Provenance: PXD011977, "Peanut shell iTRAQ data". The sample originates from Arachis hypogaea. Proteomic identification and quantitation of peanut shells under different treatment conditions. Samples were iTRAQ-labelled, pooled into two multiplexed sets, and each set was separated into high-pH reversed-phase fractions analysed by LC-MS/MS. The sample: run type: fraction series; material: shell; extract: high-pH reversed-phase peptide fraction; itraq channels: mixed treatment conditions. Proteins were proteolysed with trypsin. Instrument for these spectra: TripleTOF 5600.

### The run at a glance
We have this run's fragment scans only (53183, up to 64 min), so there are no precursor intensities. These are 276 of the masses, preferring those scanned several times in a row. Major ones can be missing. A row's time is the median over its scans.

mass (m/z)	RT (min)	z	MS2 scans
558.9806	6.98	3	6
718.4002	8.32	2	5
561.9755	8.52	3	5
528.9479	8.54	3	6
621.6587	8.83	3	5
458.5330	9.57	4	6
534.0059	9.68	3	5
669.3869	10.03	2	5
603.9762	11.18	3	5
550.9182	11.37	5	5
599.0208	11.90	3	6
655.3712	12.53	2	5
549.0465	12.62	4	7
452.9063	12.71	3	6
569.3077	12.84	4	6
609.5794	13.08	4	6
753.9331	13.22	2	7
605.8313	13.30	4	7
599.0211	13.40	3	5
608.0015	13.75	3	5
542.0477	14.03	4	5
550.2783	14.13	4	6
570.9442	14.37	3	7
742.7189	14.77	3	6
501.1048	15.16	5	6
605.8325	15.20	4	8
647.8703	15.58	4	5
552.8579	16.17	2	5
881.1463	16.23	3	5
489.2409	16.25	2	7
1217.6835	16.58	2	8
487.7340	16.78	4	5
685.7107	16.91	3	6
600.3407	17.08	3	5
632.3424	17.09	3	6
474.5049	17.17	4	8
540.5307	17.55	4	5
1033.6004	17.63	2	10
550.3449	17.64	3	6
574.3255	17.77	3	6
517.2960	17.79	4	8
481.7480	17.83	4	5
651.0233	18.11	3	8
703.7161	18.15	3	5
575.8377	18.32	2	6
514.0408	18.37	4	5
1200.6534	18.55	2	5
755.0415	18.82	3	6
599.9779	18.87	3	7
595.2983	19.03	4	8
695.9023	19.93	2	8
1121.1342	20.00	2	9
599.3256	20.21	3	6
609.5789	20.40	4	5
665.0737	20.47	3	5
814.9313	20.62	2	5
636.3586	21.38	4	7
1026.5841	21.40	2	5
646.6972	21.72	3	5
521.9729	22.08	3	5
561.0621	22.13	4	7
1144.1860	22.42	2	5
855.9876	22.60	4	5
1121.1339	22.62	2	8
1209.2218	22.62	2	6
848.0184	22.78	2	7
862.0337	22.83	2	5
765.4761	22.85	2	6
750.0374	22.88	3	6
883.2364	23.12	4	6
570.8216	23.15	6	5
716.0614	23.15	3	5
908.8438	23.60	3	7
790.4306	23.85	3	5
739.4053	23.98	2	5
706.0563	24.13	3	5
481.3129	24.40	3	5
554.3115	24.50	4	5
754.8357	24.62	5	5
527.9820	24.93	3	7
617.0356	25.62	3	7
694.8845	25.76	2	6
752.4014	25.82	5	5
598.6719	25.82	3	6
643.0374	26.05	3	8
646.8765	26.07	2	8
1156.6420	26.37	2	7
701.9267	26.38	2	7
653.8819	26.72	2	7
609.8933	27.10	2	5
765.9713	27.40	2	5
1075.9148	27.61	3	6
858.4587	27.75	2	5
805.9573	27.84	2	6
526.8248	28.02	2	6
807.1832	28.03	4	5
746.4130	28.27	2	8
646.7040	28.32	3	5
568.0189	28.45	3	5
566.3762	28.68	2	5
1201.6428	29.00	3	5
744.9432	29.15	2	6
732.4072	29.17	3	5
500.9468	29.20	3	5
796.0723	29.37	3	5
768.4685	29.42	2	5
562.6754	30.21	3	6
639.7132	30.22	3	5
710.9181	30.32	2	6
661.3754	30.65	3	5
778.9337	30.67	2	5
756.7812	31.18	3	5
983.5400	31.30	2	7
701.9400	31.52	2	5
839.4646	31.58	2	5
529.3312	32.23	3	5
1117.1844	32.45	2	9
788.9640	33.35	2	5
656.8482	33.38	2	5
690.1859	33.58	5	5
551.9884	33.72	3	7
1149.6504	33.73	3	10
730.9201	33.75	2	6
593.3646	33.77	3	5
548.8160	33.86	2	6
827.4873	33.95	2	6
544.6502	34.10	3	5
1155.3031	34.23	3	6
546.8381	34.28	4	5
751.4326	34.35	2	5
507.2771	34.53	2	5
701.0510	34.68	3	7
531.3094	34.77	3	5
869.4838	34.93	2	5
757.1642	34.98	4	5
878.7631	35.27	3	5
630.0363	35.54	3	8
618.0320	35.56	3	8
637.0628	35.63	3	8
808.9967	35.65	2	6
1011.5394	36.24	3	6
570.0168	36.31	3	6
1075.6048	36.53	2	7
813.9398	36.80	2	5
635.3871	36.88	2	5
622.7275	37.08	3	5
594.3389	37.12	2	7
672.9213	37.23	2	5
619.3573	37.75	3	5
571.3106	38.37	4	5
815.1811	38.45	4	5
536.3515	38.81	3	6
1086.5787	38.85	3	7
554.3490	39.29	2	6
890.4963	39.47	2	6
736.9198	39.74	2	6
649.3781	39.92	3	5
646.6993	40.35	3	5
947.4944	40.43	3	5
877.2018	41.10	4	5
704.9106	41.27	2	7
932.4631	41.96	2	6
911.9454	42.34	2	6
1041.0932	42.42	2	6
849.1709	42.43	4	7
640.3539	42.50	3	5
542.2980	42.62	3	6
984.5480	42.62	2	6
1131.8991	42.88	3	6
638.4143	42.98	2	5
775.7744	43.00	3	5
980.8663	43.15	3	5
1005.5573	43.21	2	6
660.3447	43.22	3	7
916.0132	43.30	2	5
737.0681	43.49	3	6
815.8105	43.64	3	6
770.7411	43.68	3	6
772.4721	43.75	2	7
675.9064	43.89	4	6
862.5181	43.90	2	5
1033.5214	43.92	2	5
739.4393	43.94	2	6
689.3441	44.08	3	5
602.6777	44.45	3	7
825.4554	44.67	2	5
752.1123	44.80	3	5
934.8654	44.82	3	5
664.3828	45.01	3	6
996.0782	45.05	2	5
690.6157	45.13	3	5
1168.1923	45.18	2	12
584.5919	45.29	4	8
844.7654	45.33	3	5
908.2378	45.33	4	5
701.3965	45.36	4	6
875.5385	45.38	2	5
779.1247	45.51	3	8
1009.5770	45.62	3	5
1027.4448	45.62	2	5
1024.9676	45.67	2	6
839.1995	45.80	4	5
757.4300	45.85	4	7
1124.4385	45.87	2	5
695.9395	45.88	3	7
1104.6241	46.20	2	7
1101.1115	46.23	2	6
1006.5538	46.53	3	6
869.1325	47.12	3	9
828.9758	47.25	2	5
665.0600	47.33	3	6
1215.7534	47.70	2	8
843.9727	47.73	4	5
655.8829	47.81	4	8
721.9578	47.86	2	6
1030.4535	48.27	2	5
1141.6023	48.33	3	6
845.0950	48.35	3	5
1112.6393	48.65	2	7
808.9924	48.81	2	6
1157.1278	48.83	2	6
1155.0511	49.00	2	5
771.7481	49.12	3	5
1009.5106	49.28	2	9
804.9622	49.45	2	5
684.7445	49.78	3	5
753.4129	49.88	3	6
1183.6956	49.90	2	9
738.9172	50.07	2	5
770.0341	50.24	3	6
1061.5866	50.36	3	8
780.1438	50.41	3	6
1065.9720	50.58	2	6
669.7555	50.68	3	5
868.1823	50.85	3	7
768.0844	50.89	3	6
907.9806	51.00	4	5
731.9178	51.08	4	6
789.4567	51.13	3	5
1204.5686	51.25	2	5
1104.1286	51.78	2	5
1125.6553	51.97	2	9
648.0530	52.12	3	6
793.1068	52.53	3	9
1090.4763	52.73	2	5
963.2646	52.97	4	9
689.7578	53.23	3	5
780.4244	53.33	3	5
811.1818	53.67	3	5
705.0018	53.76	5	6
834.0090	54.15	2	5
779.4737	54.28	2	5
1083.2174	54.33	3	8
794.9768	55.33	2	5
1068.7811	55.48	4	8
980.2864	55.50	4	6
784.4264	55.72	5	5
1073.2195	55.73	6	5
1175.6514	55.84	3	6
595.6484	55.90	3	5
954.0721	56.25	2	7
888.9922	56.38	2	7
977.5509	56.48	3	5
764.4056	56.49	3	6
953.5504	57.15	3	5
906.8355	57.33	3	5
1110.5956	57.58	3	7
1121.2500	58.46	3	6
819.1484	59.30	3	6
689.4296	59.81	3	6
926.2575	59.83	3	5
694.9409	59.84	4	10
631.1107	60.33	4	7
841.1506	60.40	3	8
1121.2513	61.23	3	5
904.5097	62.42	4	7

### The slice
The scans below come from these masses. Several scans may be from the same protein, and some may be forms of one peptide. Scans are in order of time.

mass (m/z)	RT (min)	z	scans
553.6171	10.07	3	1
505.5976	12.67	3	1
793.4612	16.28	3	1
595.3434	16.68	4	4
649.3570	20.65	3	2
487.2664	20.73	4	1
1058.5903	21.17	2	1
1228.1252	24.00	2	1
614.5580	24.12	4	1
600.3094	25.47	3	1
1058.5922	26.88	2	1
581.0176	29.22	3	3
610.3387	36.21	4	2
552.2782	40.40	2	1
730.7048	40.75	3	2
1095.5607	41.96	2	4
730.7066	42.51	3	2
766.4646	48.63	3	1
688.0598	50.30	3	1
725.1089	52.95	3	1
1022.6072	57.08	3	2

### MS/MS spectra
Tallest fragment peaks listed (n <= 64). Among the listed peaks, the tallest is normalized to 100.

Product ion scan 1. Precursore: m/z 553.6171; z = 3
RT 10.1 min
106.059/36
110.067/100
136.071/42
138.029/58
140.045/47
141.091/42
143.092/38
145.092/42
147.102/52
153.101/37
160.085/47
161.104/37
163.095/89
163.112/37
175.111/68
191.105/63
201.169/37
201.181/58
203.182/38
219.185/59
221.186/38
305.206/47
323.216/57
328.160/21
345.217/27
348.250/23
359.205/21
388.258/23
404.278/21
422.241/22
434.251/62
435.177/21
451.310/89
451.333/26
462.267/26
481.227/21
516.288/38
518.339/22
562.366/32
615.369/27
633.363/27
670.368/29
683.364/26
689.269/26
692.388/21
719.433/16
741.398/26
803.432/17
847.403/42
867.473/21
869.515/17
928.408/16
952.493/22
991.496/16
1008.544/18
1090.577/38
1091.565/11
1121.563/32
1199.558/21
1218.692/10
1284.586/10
Ions assigned: nothing assigned
Candidate sequences: no peptide assigned

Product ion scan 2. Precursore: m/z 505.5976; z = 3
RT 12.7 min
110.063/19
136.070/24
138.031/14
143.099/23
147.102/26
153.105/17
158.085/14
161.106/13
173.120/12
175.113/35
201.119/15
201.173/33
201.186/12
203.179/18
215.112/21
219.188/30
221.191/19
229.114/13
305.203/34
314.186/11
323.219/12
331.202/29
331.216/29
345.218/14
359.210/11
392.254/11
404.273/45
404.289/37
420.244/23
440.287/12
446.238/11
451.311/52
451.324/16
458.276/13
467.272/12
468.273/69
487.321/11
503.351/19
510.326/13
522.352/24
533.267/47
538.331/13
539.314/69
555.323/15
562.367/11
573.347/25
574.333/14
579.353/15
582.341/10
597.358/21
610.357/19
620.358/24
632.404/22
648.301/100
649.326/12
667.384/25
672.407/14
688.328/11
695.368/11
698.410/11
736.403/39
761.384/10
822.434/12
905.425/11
Ions assigned:
y_3	331.202
y_4	446.238
y_5	533.267
y_6	648.301
y_7	761.384
y_9	905.425
b_1	468.273
b_2	539.314
b_3	610.357
b_4	667.384
y_2-NH3	215.112
y_3-NH3	314.186
b_5-H2O	736.403
a_1	440.287
Candidate sequences:
1) (itraq8)-YAAGSLDSDVGR, 99%
From: TOG domain-containing protein (Ahy_B02g059124, A0A445AG87)

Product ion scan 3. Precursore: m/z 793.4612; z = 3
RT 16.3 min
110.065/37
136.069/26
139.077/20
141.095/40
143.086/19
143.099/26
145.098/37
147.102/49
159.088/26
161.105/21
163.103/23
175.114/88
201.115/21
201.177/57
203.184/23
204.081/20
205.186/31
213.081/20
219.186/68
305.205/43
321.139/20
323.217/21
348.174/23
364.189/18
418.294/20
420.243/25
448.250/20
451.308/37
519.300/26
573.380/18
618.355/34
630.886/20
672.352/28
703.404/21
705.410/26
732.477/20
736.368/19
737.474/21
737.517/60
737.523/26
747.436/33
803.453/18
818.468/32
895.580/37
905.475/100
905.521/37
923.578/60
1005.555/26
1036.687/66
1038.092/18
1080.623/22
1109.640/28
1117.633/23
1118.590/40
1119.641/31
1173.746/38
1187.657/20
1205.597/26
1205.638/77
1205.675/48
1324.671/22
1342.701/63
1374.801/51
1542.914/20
Ions assigned:
y_4	448.250
y_6	618.355
y_9	905.475
y_11	1118.590
y_12	1205.597
b_1	737.517
b_2	923.578
b_3	1036.687
b_4	1173.746
b_5++	630.886
b_6	1374.801
y_13-H2O	1324.671
b_8-H2O	1542.914
a_2	895.580
Candidate sequences:
1) (itraq8)-K(itraq8)WIHSNVSAEVASSVR, 99%
From: Triosephosphate isomerase (Ahy_A08g039181, A0A445BVJ1)

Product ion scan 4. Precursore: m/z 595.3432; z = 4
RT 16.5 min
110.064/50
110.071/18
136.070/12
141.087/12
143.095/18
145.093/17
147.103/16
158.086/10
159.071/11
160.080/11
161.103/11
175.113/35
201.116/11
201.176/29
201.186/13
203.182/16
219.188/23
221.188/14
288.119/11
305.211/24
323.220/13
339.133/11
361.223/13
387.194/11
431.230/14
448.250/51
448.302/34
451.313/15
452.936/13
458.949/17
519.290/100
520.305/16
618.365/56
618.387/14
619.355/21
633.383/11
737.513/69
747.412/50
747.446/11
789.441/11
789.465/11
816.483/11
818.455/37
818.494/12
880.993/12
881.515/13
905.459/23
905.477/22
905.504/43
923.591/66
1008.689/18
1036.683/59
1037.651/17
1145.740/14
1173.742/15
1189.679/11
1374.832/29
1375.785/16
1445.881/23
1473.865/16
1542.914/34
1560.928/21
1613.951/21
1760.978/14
The same neutral mass as scan 3, at another charge and at about the same time. The peaks in common include that scan's b_1, b_2, b_3, b_4, y_4, y_6 and y_9.
Ions assigned:
y_3	361.223
y_4	448.250
y_5	519.290
y_6	618.365
y_7	747.412
y_8	818.455
y_9	905.477
b_1	737.513
b_2	923.591
b_3	1036.683
b_4	1173.742
b_6	1374.832
b_6+++	458.949
b_7	1473.865
b_8	1560.928
b_9++	816.483
b_10	1760.978
b_10++	880.993
y_4-NH3	431.230
b_8-H2O	1542.914
b_9-H2O	1613.951
a_3	1008.689
a_4	1145.740
prec++	1189.679
internal-SAE	288.119
imm(H)	110.071
Candidate sequences:
1) (itraq8)-K(itraq8)WIHSNVSAEVASSVR, 99%
From: Triosephosphate isomerase (Ahy_A08g039181, A0A445BVJ1)

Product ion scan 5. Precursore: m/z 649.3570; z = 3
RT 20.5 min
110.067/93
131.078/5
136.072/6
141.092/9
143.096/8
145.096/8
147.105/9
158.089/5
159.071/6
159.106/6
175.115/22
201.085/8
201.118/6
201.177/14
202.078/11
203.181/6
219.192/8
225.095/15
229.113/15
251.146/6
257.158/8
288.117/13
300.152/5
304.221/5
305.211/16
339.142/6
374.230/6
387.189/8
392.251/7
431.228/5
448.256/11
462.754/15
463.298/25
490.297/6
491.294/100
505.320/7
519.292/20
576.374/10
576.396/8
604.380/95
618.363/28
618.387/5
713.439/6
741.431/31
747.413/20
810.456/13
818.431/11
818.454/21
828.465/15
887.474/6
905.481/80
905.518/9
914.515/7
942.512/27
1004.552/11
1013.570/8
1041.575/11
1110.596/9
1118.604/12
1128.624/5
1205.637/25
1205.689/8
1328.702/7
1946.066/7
Compared with scan 4, this peptide measures about 432.29 Da lighter. The peaks in common include scan 4's y_4, y_5, y_6, y_7 and y_9. Shifted by that mass: scan 4's b_2 to 491.294 (b_1 here), b_3 to 604.380 (b_2 here), b_4 to 741.431 (b_3 here), b_7 to 1041.575 (b_6 here), b_8 to 1128.624 (b_7 here).
Ions assigned:
y_4	448.256
y_5	519.292
y_6	618.363
y_7	747.413
y_8	818.431
y_9	905.481
y_10	1004.552
y_11	1118.604
y_12	1205.637
b_1	491.294
b_2	604.380
b_3	741.431
b_4	828.465
b_5	942.512
b_6	1041.575
b_7	1128.624
b_9	1328.702
y_2-NH3	257.158
y_4-NH3	431.228
y_5-H2O++	251.146
y_9-H2O	887.474
b_4-H2O	810.456
b_5-H2O++	462.754
b_7-H2O	1110.596
a_1	463.298
a_2	576.374
a_3	713.439
a_5	914.515
internal-HSN	339.142
internal-VSAE	387.189
Candidate sequences:
1) (itraq8)-WIHSNVSAEVASSVR, 99%
From: Triosephosphate isomerase (Ahy_A08g039181, A0A445BVJ1)

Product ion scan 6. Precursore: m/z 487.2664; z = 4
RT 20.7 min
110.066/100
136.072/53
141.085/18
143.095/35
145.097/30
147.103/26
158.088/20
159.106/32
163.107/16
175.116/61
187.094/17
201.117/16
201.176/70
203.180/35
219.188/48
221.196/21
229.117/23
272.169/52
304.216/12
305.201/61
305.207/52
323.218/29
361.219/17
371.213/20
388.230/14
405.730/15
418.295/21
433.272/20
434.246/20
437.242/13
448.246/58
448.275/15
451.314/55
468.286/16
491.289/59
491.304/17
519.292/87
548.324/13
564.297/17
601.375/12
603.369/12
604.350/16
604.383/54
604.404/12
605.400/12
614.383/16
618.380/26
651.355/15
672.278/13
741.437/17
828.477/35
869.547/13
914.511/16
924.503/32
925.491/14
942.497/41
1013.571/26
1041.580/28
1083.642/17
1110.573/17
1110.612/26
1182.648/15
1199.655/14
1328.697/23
Same neutral mass as scan 5, in a different charge state and at about the same time. The peaks in common include that scan's b_2, b_3, b_4, b_5, b_6, b_9, y_4 and y_5.
Ions assigned:
y_1	175.116
y_3	361.219
y_4	448.246
y_5	519.292
b_1	491.289
b_2	604.383
b_3	741.437
b_4	828.477
b_5	942.497
b_6	1041.580
b_8	1199.655
b_9	1328.697
b_4-H2O++	405.730
b_5-H2O	924.503
b_5-NH3	925.491
b_7-H2O	1110.612
a_5	914.511
Candidate sequences:
1) (itraq8)-WIHSNVSAEVASSVR, 99%
From: Triosephosphate isomerase (Ahy_A08g039181, A0A445BVJ1)

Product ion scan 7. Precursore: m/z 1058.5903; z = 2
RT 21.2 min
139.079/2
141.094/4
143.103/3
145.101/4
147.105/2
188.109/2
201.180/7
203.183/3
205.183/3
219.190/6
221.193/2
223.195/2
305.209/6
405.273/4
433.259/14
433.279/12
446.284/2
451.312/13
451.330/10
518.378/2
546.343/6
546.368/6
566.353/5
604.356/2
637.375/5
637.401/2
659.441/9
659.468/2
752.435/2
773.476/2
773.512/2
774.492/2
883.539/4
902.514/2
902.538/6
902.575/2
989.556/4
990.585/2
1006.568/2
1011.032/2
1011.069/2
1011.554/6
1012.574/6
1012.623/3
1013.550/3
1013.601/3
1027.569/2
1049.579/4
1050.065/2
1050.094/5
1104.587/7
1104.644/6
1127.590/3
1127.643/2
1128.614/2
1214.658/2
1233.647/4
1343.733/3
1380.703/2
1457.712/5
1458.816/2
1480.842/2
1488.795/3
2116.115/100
Ions assigned:
y_1	451.312
y_2	566.353
y_3	637.375
y_6	1012.574
y_7	1127.590
y_10	1457.712
b_1	433.279
b_3	659.441
b_4	773.476
b_5	902.514
b_6	989.556
b_7	1104.587
b_8	1233.647
b_9	1380.703
a_1	405.273
prec-H2O++	1049.579
prec-NH3++	1050.065
Candidate sequences:
1) (itraq8)-QLLNESN(deam)EFVADK(itraq8), 99%
From: Triosephosphate isomerase (Ahy_A08g039181, A0A445BVJ1)

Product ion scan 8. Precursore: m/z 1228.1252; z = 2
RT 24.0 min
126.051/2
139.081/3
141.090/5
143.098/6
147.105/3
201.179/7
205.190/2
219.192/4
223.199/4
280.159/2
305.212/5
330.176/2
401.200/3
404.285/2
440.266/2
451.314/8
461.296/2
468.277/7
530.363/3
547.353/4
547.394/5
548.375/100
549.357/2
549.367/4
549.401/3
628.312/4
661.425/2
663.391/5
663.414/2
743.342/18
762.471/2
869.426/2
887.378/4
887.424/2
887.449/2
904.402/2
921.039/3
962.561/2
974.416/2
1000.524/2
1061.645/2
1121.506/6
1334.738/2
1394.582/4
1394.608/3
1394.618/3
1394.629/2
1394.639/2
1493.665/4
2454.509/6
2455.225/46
Ions assigned:
y_1	451.314
y_2	548.375
y_3	663.391
y_4	762.471
y_6	962.561
y_10	1334.738
b_1	468.277
b_2	628.312
b_3	743.342
b_5	887.378
b_6	974.416
b_7	1121.506
b_10	1394.582
b_11	1493.665
y_2-H2O	530.363
cleaved tag	305.212
Candidate sequences:
1) (itraq8)-YC(cam)DGSSFTGDVEAVDPK(itraq8), 99%
From: Pectin acetylesterase (Ahy_A01g003776, A0A445ETU5)

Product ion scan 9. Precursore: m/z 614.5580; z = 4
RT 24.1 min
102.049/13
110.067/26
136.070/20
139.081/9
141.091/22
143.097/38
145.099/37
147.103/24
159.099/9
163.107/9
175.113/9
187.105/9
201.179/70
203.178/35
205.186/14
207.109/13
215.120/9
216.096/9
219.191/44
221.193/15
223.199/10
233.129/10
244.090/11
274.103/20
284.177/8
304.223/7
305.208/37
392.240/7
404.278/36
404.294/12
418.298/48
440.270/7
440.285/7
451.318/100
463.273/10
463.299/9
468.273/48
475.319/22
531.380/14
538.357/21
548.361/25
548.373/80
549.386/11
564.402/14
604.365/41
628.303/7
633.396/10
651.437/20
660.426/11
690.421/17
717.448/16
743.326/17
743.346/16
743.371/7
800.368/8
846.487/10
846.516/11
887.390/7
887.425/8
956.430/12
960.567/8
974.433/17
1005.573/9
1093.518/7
Same neutral mass as scan 8, in a different charge state and at about the same time. Shared peaks include scan 8's b_1, b_2, b_3, b_5, b_6, y_1 and y_2.
Ions assigned:
y_1	451.318
y_2	548.373
b_1	468.273
b_2	628.303
b_3	743.326
b_4	800.368
b_5	887.390
b_6	974.433
a_1	440.285
internal-TGD	274.103
Candidate sequences:
1) (itraq8)-YC(cam)DGSSFTGDVEAVDPK(itraq8), 99%
From: Pectin acetylesterase (Ahy_A01g003776, A0A445ETU5)
Probably mixed in: (itraq8)-VAELENETSLK(itraq8)/3 at m/z 614.36, with b_2 475.319, y_2 564.402, b_3 604.365, y_3 651.437, b_4 717.448, b_5 846.487

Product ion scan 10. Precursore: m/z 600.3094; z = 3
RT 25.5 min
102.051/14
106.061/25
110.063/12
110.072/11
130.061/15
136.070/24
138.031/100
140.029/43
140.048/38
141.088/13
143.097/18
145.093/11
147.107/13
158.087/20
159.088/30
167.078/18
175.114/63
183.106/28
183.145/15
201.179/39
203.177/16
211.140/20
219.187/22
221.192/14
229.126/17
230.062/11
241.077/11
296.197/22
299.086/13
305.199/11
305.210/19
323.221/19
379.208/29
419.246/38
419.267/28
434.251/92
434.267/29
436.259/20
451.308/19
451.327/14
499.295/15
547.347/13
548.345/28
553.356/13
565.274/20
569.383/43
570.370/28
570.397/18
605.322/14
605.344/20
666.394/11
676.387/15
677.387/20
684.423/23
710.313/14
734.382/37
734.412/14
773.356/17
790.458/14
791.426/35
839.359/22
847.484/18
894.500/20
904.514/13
Ions assigned:
y_5	710.313
y_6	839.359
b_2	605.344
b_3	734.382
cleaved tag	305.210
Candidate sequences:
1) (itraq8)-NWELIEEENYR, 90%
From: Histone-lysine N-methyltransferase (Ahy_A06g027799, A0A445CPS1)

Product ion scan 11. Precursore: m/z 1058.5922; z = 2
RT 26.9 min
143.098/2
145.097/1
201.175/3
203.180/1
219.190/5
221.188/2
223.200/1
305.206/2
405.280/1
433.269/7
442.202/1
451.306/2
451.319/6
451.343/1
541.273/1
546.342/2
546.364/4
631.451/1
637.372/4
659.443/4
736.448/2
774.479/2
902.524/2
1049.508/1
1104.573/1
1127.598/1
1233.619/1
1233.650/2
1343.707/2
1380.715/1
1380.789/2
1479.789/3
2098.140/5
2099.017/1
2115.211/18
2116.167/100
The same precursor as scan 7, but 6 min later. The peaks in common include that scan's b_1, b_3, b_5, b_7, b_9, y_1, y_3 and y_7.
Ions assigned:
y_1	451.319
y_3	637.372
y_4	736.448
y_7	1127.598
b_1	433.269
b_2	546.364
b_3	659.443
b_5	902.524
b_7	1104.573
b_8	1233.619
b_9	1380.715
b_10	1479.789
a_1	405.280
a_3	631.451
Candidate sequences:
1) (itraq8)-QLLNESN(deam)EFVADK(itraq8), 95%
From: Triosephosphate isomerase (Ahy_A08g039181, A0A445BVJ1)

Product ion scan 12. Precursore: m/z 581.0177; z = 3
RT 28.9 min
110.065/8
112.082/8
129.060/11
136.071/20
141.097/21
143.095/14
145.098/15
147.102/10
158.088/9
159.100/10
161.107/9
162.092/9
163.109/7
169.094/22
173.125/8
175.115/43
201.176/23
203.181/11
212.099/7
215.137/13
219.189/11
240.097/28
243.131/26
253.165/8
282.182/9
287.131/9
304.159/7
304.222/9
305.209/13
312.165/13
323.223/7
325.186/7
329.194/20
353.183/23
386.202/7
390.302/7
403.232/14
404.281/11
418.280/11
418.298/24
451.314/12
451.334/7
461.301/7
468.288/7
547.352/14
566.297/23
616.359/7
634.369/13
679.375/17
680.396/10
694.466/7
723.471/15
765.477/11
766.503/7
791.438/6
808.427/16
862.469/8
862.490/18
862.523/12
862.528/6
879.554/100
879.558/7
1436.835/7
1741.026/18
Ions assigned:
y_3	329.194
y_8	879.554
b_1	418.298
b_3	634.369
b_5	862.490
y_3-NH3	312.165
y_7-NH3	765.477
y_8-NH3	862.528
b_3-H2O	616.359
a_1	390.302
prec	1741.026
internal-PAL	282.182
Candidate sequences:
1) (itraq8)-IESLDPALLRPGR, 90%
From: AAA+ ATPase domain-containing protein (Ahy_A06g027839, A0A445CPZ1)

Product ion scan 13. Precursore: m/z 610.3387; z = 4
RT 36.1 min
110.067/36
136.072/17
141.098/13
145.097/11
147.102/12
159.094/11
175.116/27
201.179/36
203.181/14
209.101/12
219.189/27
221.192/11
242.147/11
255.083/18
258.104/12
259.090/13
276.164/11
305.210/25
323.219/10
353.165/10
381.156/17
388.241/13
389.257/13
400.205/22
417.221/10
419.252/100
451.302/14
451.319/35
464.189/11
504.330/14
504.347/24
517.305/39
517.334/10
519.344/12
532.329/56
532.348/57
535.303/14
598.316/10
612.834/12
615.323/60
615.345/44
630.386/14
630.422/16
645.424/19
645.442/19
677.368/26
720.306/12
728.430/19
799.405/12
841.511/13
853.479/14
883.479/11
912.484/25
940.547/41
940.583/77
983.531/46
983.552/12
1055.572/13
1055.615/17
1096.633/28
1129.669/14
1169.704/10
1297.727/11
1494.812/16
Ions assigned:
y_1	175.116
y_4	417.221
y_6	615.323
b_5	799.405
b_5++	400.205
b_6	912.484
b_7	983.531
b_9++	612.834
b_10++	677.368
Candidate sequences:
1) (itraq8)-HAGNN(deam)LAIQEIMILPTGANR, 40%
2) (itraq8)-HAGN(deam)NLAIQEIMILPTGANR, 35%
Positional isomers that this scan does not fully resolve.
From: phosphopyruvate hydratase (Ahy_A07g031090, A0A445C2U0), if the peptide is right

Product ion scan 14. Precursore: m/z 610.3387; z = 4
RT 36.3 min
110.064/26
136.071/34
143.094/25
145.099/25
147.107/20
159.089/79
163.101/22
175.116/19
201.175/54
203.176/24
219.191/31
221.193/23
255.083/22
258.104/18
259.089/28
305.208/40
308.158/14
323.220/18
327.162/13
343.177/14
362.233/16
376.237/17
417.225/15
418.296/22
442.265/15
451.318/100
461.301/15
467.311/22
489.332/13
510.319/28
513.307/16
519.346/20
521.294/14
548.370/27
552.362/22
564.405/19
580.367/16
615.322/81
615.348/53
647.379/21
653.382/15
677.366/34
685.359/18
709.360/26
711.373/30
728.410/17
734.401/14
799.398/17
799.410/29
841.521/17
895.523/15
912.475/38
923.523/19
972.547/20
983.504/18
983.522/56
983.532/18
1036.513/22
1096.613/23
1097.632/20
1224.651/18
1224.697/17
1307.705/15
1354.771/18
Ions assigned:
y_1	175.116
y_4	417.225
y_6	615.322
y_7	728.410
y_9	972.547
b_1	442.265
b_2	513.307
b_4	685.359
b_4++	343.177
b_5	799.398
b_6	912.475
b_7	983.522
b_8	1096.613
b_9	1224.651
b_10++	677.366
b_12++	799.410
y_7-NH3	711.373
Candidate sequences:
1) (itraq8)-HAGN(deam)NLAIQEIMILPTGANR, 90%
2) (itraq8)-HAGNN(deam)LAIQEIMILPTGANR, 5%
Positional isomers that this scan does not fully resolve.
From: phosphopyruvate hydratase (Ahy_A07g031090, A0A445C2U0)

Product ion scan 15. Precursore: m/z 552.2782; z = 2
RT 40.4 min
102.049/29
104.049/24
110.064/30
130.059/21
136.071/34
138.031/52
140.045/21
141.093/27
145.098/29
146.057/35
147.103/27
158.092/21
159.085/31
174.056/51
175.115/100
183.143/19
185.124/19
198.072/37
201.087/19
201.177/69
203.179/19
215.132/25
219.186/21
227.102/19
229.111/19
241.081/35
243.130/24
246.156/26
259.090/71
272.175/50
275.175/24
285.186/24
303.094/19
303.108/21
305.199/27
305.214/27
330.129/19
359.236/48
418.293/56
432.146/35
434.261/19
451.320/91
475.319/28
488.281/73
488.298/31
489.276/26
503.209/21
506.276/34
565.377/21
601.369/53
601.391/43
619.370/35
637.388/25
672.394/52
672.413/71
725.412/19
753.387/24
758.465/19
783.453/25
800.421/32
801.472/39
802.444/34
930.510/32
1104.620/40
Ions assigned:
y_2	246.156
y_3	359.236
y_4	488.281
y_5	601.369
y_6	672.413
b_1	174.056
b_3	432.146
y_1-NH3	158.092
Candidate sequences:
1) (ac)-MEEAIELAR, 70%
2) (ac)-MEEALELAR, 30%
These differ only by I and L, which have the same mass.
From: TOG domain-containing protein (Ahy_B02g059124, A0A445AG87)

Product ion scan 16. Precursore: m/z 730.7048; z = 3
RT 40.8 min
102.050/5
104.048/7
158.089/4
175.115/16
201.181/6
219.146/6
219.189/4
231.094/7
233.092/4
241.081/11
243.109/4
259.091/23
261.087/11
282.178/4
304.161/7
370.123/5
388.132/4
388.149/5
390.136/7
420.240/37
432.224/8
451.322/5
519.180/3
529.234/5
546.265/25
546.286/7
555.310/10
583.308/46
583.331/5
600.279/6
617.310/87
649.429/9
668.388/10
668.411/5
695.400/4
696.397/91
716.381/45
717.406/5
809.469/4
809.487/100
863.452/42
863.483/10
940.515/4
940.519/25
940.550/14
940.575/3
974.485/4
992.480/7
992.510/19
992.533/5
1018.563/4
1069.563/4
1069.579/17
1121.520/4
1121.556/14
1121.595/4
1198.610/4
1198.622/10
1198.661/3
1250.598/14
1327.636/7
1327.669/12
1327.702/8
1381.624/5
Ions assigned:
y_2	304.161
y_3	432.224
y_4	546.265
y_5	617.310
y_6	716.381
y_7	863.452
y_8	992.480
y_9	1121.520
y_10	1250.598
y_11	1381.624
b_1	420.240
b_2	583.308
b_3	696.397
b_4	809.469
b_5	940.515
b_6	1069.563
b_7	1198.610
b_8	1327.636
y_4-NH3	529.234
y_5-NH3	600.279
y_8-H2O	974.485
a_2	555.310
a_3	668.388
internal-NQ	243.109
internal-MEE	390.136
internal-MEEE	519.180
Candidate sequences:
1) (itraq8)-DYLLMEEEFVANQER, 99%
From: AAA+ ATPase domain-containing protein (Ahy_A06g027839, A0A445CPZ1)

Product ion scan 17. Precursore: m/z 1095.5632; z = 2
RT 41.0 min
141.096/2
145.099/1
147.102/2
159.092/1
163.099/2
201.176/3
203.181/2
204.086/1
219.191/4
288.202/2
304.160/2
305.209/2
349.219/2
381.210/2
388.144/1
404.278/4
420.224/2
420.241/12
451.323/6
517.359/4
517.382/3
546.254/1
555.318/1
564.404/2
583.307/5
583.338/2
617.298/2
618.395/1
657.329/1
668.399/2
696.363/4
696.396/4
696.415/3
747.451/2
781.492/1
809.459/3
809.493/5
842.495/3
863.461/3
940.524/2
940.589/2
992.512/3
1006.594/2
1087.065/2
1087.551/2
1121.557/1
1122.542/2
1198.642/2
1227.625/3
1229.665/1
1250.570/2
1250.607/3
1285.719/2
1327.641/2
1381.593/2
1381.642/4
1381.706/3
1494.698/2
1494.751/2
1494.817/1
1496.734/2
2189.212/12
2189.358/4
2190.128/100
The same neutral mass as scan 16, in a different charge state and at about the same time. Recurring here: scan 16's b_2, b_3, b_4, b_5, b_8, y_2, y_4 and y_5.
Ions assigned:
y_2	304.160
y_4	546.254
y_5	617.298
y_10	1250.570
y_11	1381.593
y_12	1494.698
b_1	420.241
b_2	583.307
b_3	696.396
b_4	809.459
b_5	940.524
b_8	1327.641
a_2	555.318
a_3	668.399
Candidate sequences:
1) (itraq8)-DYLLMEEEFVANQER, 99%
From: AAA+ ATPase domain-containing protein (Ahy_A06g027839, A0A445CPZ1)

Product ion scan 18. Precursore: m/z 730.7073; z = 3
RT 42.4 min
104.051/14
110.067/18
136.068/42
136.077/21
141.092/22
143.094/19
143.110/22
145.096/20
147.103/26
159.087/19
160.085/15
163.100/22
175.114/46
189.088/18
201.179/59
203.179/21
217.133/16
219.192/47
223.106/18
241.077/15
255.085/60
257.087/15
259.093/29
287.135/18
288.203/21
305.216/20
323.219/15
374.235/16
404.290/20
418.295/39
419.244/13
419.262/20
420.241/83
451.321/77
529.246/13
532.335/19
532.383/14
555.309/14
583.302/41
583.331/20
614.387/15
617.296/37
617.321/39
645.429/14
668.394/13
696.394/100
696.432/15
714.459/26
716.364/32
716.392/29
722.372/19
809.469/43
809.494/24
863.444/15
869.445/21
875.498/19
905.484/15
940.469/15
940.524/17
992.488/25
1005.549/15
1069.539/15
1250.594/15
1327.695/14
Same precursor as scan 16, but 2 min later. The peaks in common include scan 16's b_3, b_4, b_5, b_6, y_5, y_6, y_7 and y_8.
Ions assigned:
y_5	617.296
y_6	716.364
y_7	863.444
y_8	992.488
b_1	420.241
b_2	583.302
b_3	696.394
b_4	809.469
b_5	940.524
b_6	1069.539
y_2-NH3	287.135
y_4-NH3	529.246
a_2	555.309
a_3	668.394
imm(M)	104.051
imm(Y)	136.077
Candidate sequences:
1) (itraq8)-DYLLMEEEFVANQER, 99%
From: AAA+ ATPase domain-containing protein (Ahy_A06g027839, A0A445CPZ1)

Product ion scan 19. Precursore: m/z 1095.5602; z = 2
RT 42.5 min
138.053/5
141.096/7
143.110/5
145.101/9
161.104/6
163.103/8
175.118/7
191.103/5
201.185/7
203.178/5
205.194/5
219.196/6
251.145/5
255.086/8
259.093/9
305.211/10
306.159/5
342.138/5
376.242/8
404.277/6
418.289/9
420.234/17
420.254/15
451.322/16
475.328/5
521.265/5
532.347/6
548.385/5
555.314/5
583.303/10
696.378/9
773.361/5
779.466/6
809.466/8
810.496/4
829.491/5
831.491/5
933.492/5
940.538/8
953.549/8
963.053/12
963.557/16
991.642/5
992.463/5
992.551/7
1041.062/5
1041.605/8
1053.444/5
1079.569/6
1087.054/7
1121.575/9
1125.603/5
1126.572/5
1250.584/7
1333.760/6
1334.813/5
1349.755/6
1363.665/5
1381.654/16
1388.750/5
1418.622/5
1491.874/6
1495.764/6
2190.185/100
The same neutral mass as scan 18, in a different charge state and at about the same time. Shared peaks include scan 18's b_1, b_2, b_3 and b_4.
Ions assigned:
y_1	175.118
y_8	992.463
y_10	1250.584
b_1	420.234
b_2	583.303
b_3	696.378
b_4	809.466
a_2	555.314
cleaved tag	305.211
Candidate sequences:
1) (itraq8)-DYLLMEEEFVANQER, 90%
From: AAA+ ATPase domain-containing protein (Ahy_A06g027839, A0A445CPZ1)

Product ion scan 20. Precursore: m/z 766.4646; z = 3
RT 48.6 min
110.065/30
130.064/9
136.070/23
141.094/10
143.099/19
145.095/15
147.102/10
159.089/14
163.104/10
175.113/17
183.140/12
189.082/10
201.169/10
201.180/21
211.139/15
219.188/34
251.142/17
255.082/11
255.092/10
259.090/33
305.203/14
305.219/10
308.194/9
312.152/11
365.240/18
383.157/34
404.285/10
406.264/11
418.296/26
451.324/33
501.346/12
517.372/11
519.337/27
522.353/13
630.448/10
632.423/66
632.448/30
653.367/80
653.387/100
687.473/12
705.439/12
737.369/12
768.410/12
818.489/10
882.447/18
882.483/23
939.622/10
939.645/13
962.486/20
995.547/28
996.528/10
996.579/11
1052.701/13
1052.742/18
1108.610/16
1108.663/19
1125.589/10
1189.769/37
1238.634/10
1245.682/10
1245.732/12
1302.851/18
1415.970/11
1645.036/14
Ions assigned:
y_6	653.367
y_7	768.410
y_8	882.447
y_10	1108.610
y_11	1245.682
b_1	406.264
b_2	519.337
b_3	632.423
b_6	939.622
b_7	1052.701
b_8	1189.769
b_9	1302.851
Candidate sequences:
1) (itraq8)-TILPPILHLLNDPNPAVR, 99%
From: TOG domain-containing protein (Ahy_B02g059124, A0A445AG87)

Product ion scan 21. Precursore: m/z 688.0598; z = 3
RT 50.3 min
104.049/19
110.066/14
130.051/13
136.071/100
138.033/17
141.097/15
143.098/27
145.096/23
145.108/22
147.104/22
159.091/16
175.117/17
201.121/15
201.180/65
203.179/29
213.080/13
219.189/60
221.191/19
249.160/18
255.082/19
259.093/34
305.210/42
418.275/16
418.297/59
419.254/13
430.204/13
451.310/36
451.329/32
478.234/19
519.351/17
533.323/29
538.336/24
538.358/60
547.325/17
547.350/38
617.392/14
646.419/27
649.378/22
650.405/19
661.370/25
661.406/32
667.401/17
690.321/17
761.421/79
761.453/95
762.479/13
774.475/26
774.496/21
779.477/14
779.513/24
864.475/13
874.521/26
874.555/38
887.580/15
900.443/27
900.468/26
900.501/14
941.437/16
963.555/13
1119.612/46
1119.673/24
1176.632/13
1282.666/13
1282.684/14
Ions assigned:
y_1	451.310
y_2	538.358
y_3	667.401
b_1	418.297
b_3	646.419
b_4	761.421
b_5	874.521
b_7	1119.612
b_8	1282.666
y_3-H2O	649.378
y_4-H2O	762.479
a_2	519.351
Candidate sequences:
1) (itraq8)-IEVDLMNYLQ(deam)SK(itraq8), 65%
2) (itraq8)-IEVDLMNYLQSK(itraq8) isolated at M+1, 20%
The 1 Da shift has two readings: isotope or deamidation.
From: a variant or close relative of TOG domain-containing protein (Ahy_B02g059124, A0A445AG87)

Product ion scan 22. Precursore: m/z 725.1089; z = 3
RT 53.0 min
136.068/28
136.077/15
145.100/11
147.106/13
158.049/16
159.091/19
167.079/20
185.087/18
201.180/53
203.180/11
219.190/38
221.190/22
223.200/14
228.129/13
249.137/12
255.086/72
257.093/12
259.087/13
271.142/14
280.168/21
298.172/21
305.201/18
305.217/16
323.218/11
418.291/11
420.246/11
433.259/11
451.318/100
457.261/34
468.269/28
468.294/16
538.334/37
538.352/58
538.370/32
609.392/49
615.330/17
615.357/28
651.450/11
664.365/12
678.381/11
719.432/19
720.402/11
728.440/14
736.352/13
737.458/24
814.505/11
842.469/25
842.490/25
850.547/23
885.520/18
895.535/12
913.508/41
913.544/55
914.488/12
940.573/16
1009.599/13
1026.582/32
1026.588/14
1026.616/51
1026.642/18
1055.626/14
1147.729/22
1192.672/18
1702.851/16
Ions assigned:
y_1	451.318
y_2	538.352
y_3	609.392
y_3++	305.201
y_4	737.458
b_1	468.269
b_3	728.440
b_4	842.469
b_5	913.508
b_6	1026.588
b_8-H2O	1192.672
a_5	885.520
prec-NH3+++	719.432
imm(Y)	136.077
Candidate sequences:
1) (itraq8)-YFLNALPSLLQASK(itraq8), 99%
From: Lipoxygenase (Ahy_A09g045390, A0A445BMA0)

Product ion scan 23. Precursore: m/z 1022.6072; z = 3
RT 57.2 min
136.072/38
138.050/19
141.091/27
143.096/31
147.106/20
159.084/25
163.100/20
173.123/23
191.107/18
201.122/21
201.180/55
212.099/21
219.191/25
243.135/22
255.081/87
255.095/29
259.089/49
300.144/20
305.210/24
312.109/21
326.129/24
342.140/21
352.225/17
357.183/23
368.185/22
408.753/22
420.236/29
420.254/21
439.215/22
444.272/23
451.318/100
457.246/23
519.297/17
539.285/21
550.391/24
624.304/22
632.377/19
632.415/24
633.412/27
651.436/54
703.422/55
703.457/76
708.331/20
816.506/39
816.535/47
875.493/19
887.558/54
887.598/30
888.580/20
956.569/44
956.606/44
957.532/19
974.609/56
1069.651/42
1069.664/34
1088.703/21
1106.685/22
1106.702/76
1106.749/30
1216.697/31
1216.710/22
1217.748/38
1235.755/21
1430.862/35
Ions assigned:
y_1	451.318
y_2	550.391
y_3	651.436
y_8	1106.685
b_1	420.236
b_4	703.422
b_5	816.506
b_6	887.558
b_9	1216.710
y_3-H2O	633.412
b_7-H2O	956.569
b_8-H2O	1069.651
Candidate sequences:
1) (itraq8)-DVLALASLEVDLSSIEPGTTVTVK(itraq8), 90%
From: quinol--cytochrome-c reductase (Ahy_B06g084479, A0A444YS04)

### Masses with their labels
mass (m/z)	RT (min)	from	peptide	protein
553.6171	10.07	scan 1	unassigned	-
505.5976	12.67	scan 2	(itraq8)-YAAGSLDSDVGR	TOG domain-containing protein (A0A445AG87)
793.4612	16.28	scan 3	(itraq8)-K(itraq8)WIHSNVSAEVASSVR	Triosephosphate isomerase (A0A445BVJ1)
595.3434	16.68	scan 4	(itraq8)-K(itraq8)WIHSNVSAEVASSVR	Triosephosphate isomerase (A0A445BVJ1)
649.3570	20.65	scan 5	(itraq8)-WIHSNVSAEVASSVR	Triosephosphate isomerase (A0A445BVJ1)
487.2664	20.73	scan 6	(itraq8)-WIHSNVSAEVASSVR	Triosephosphate isomerase (A0A445BVJ1)
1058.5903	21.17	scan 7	(itraq8)-QLLNESN(deam)EFVADK(itraq8)	Triosephosphate isomerase (A0A445BVJ1)
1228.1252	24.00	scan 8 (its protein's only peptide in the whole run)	(itraq8)-YC(cam)DGSSFTGDVEAVDPK(itraq8)	Pectin acetylesterase (A0A445ETU5) (rests on one peptide)
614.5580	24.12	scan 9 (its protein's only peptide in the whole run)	(itraq8)-YC(cam)DGSSFTGDVEAVDPK(itraq8)	Pectin acetylesterase (A0A445ETU5) (rests on one peptide)
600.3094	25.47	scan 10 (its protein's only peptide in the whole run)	(itraq8)-NWELIEEENYR	Histone-lysine N-methyltransferase (A0A445CPS1) (rests on one peptide)
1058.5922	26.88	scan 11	(itraq8)-QLLNESN(deam)EFVADK(itraq8)	Triosephosphate isomerase (A0A445BVJ1)
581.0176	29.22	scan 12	(itraq8)-IESLDPALLRPGR	AAA+ ATPase domain-containing protein (A0A445CPZ1)
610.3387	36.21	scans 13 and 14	(itraq8)-HAGN(deam)NLAIQEIMILPTGANR (site uncertain)	phosphopyruvate hydratase (A0A445C2U0)
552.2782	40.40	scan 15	(ac)-MEEAIELAR (I or L uncertain)	TOG domain-containing protein (A0A445AG87)
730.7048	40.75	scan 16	(itraq8)-DYLLMEEEFVANQER	AAA+ ATPase domain-containing protein (A0A445CPZ1)
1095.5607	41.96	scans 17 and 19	(itraq8)-DYLLMEEEFVANQER	AAA+ ATPase domain-containing protein (A0A445CPZ1)
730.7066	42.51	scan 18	(itraq8)-DYLLMEEEFVANQER	AAA+ ATPase domain-containing protein (A0A445CPZ1)
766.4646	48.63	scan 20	(itraq8)-TILPPILHLLNDPNPAVR	TOG domain-containing protein (A0A445AG87)
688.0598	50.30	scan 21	(itraq8)-IEVDLMNYLQ(deam)SK(itraq8) (uncertain)	a variant or close relative of TOG domain-containing protein (A0A445AG87)
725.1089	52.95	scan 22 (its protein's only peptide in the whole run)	(itraq8)-YFLNALPSLLQASK(itraq8)	Lipoxygenase (A0A445BMA0) (rests on one peptide)
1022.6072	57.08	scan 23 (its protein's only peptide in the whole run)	(itraq8)-DVLALASLEVDLSSIEPGTTVTVK(itraq8)	quinol--cytochrome-c reductase (A0A444YS04) (rests on one peptide)

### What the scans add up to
- Scans 2, 15, 20 and 21: 4 peptides of TOG domain-containing protein (Ahy_B02g059124, A0A445AG87) or of its close relatives.
- Scans 3, 4, 5, 6, 7 and 11: 3 peptides of Triosephosphate isomerase (Ahy_A08g039181, A0A445BVJ1). These scans cover residues 101-113 and 191-206 of its 253 residues.
- Scans 12, 16, 17, 18 and 19: 2 peptides of AAA+ ATPase domain-containing protein (Ahy_A06g027839, A0A445CPZ1). These scans cover residues 76-90 and 340-352 of its 446 residues.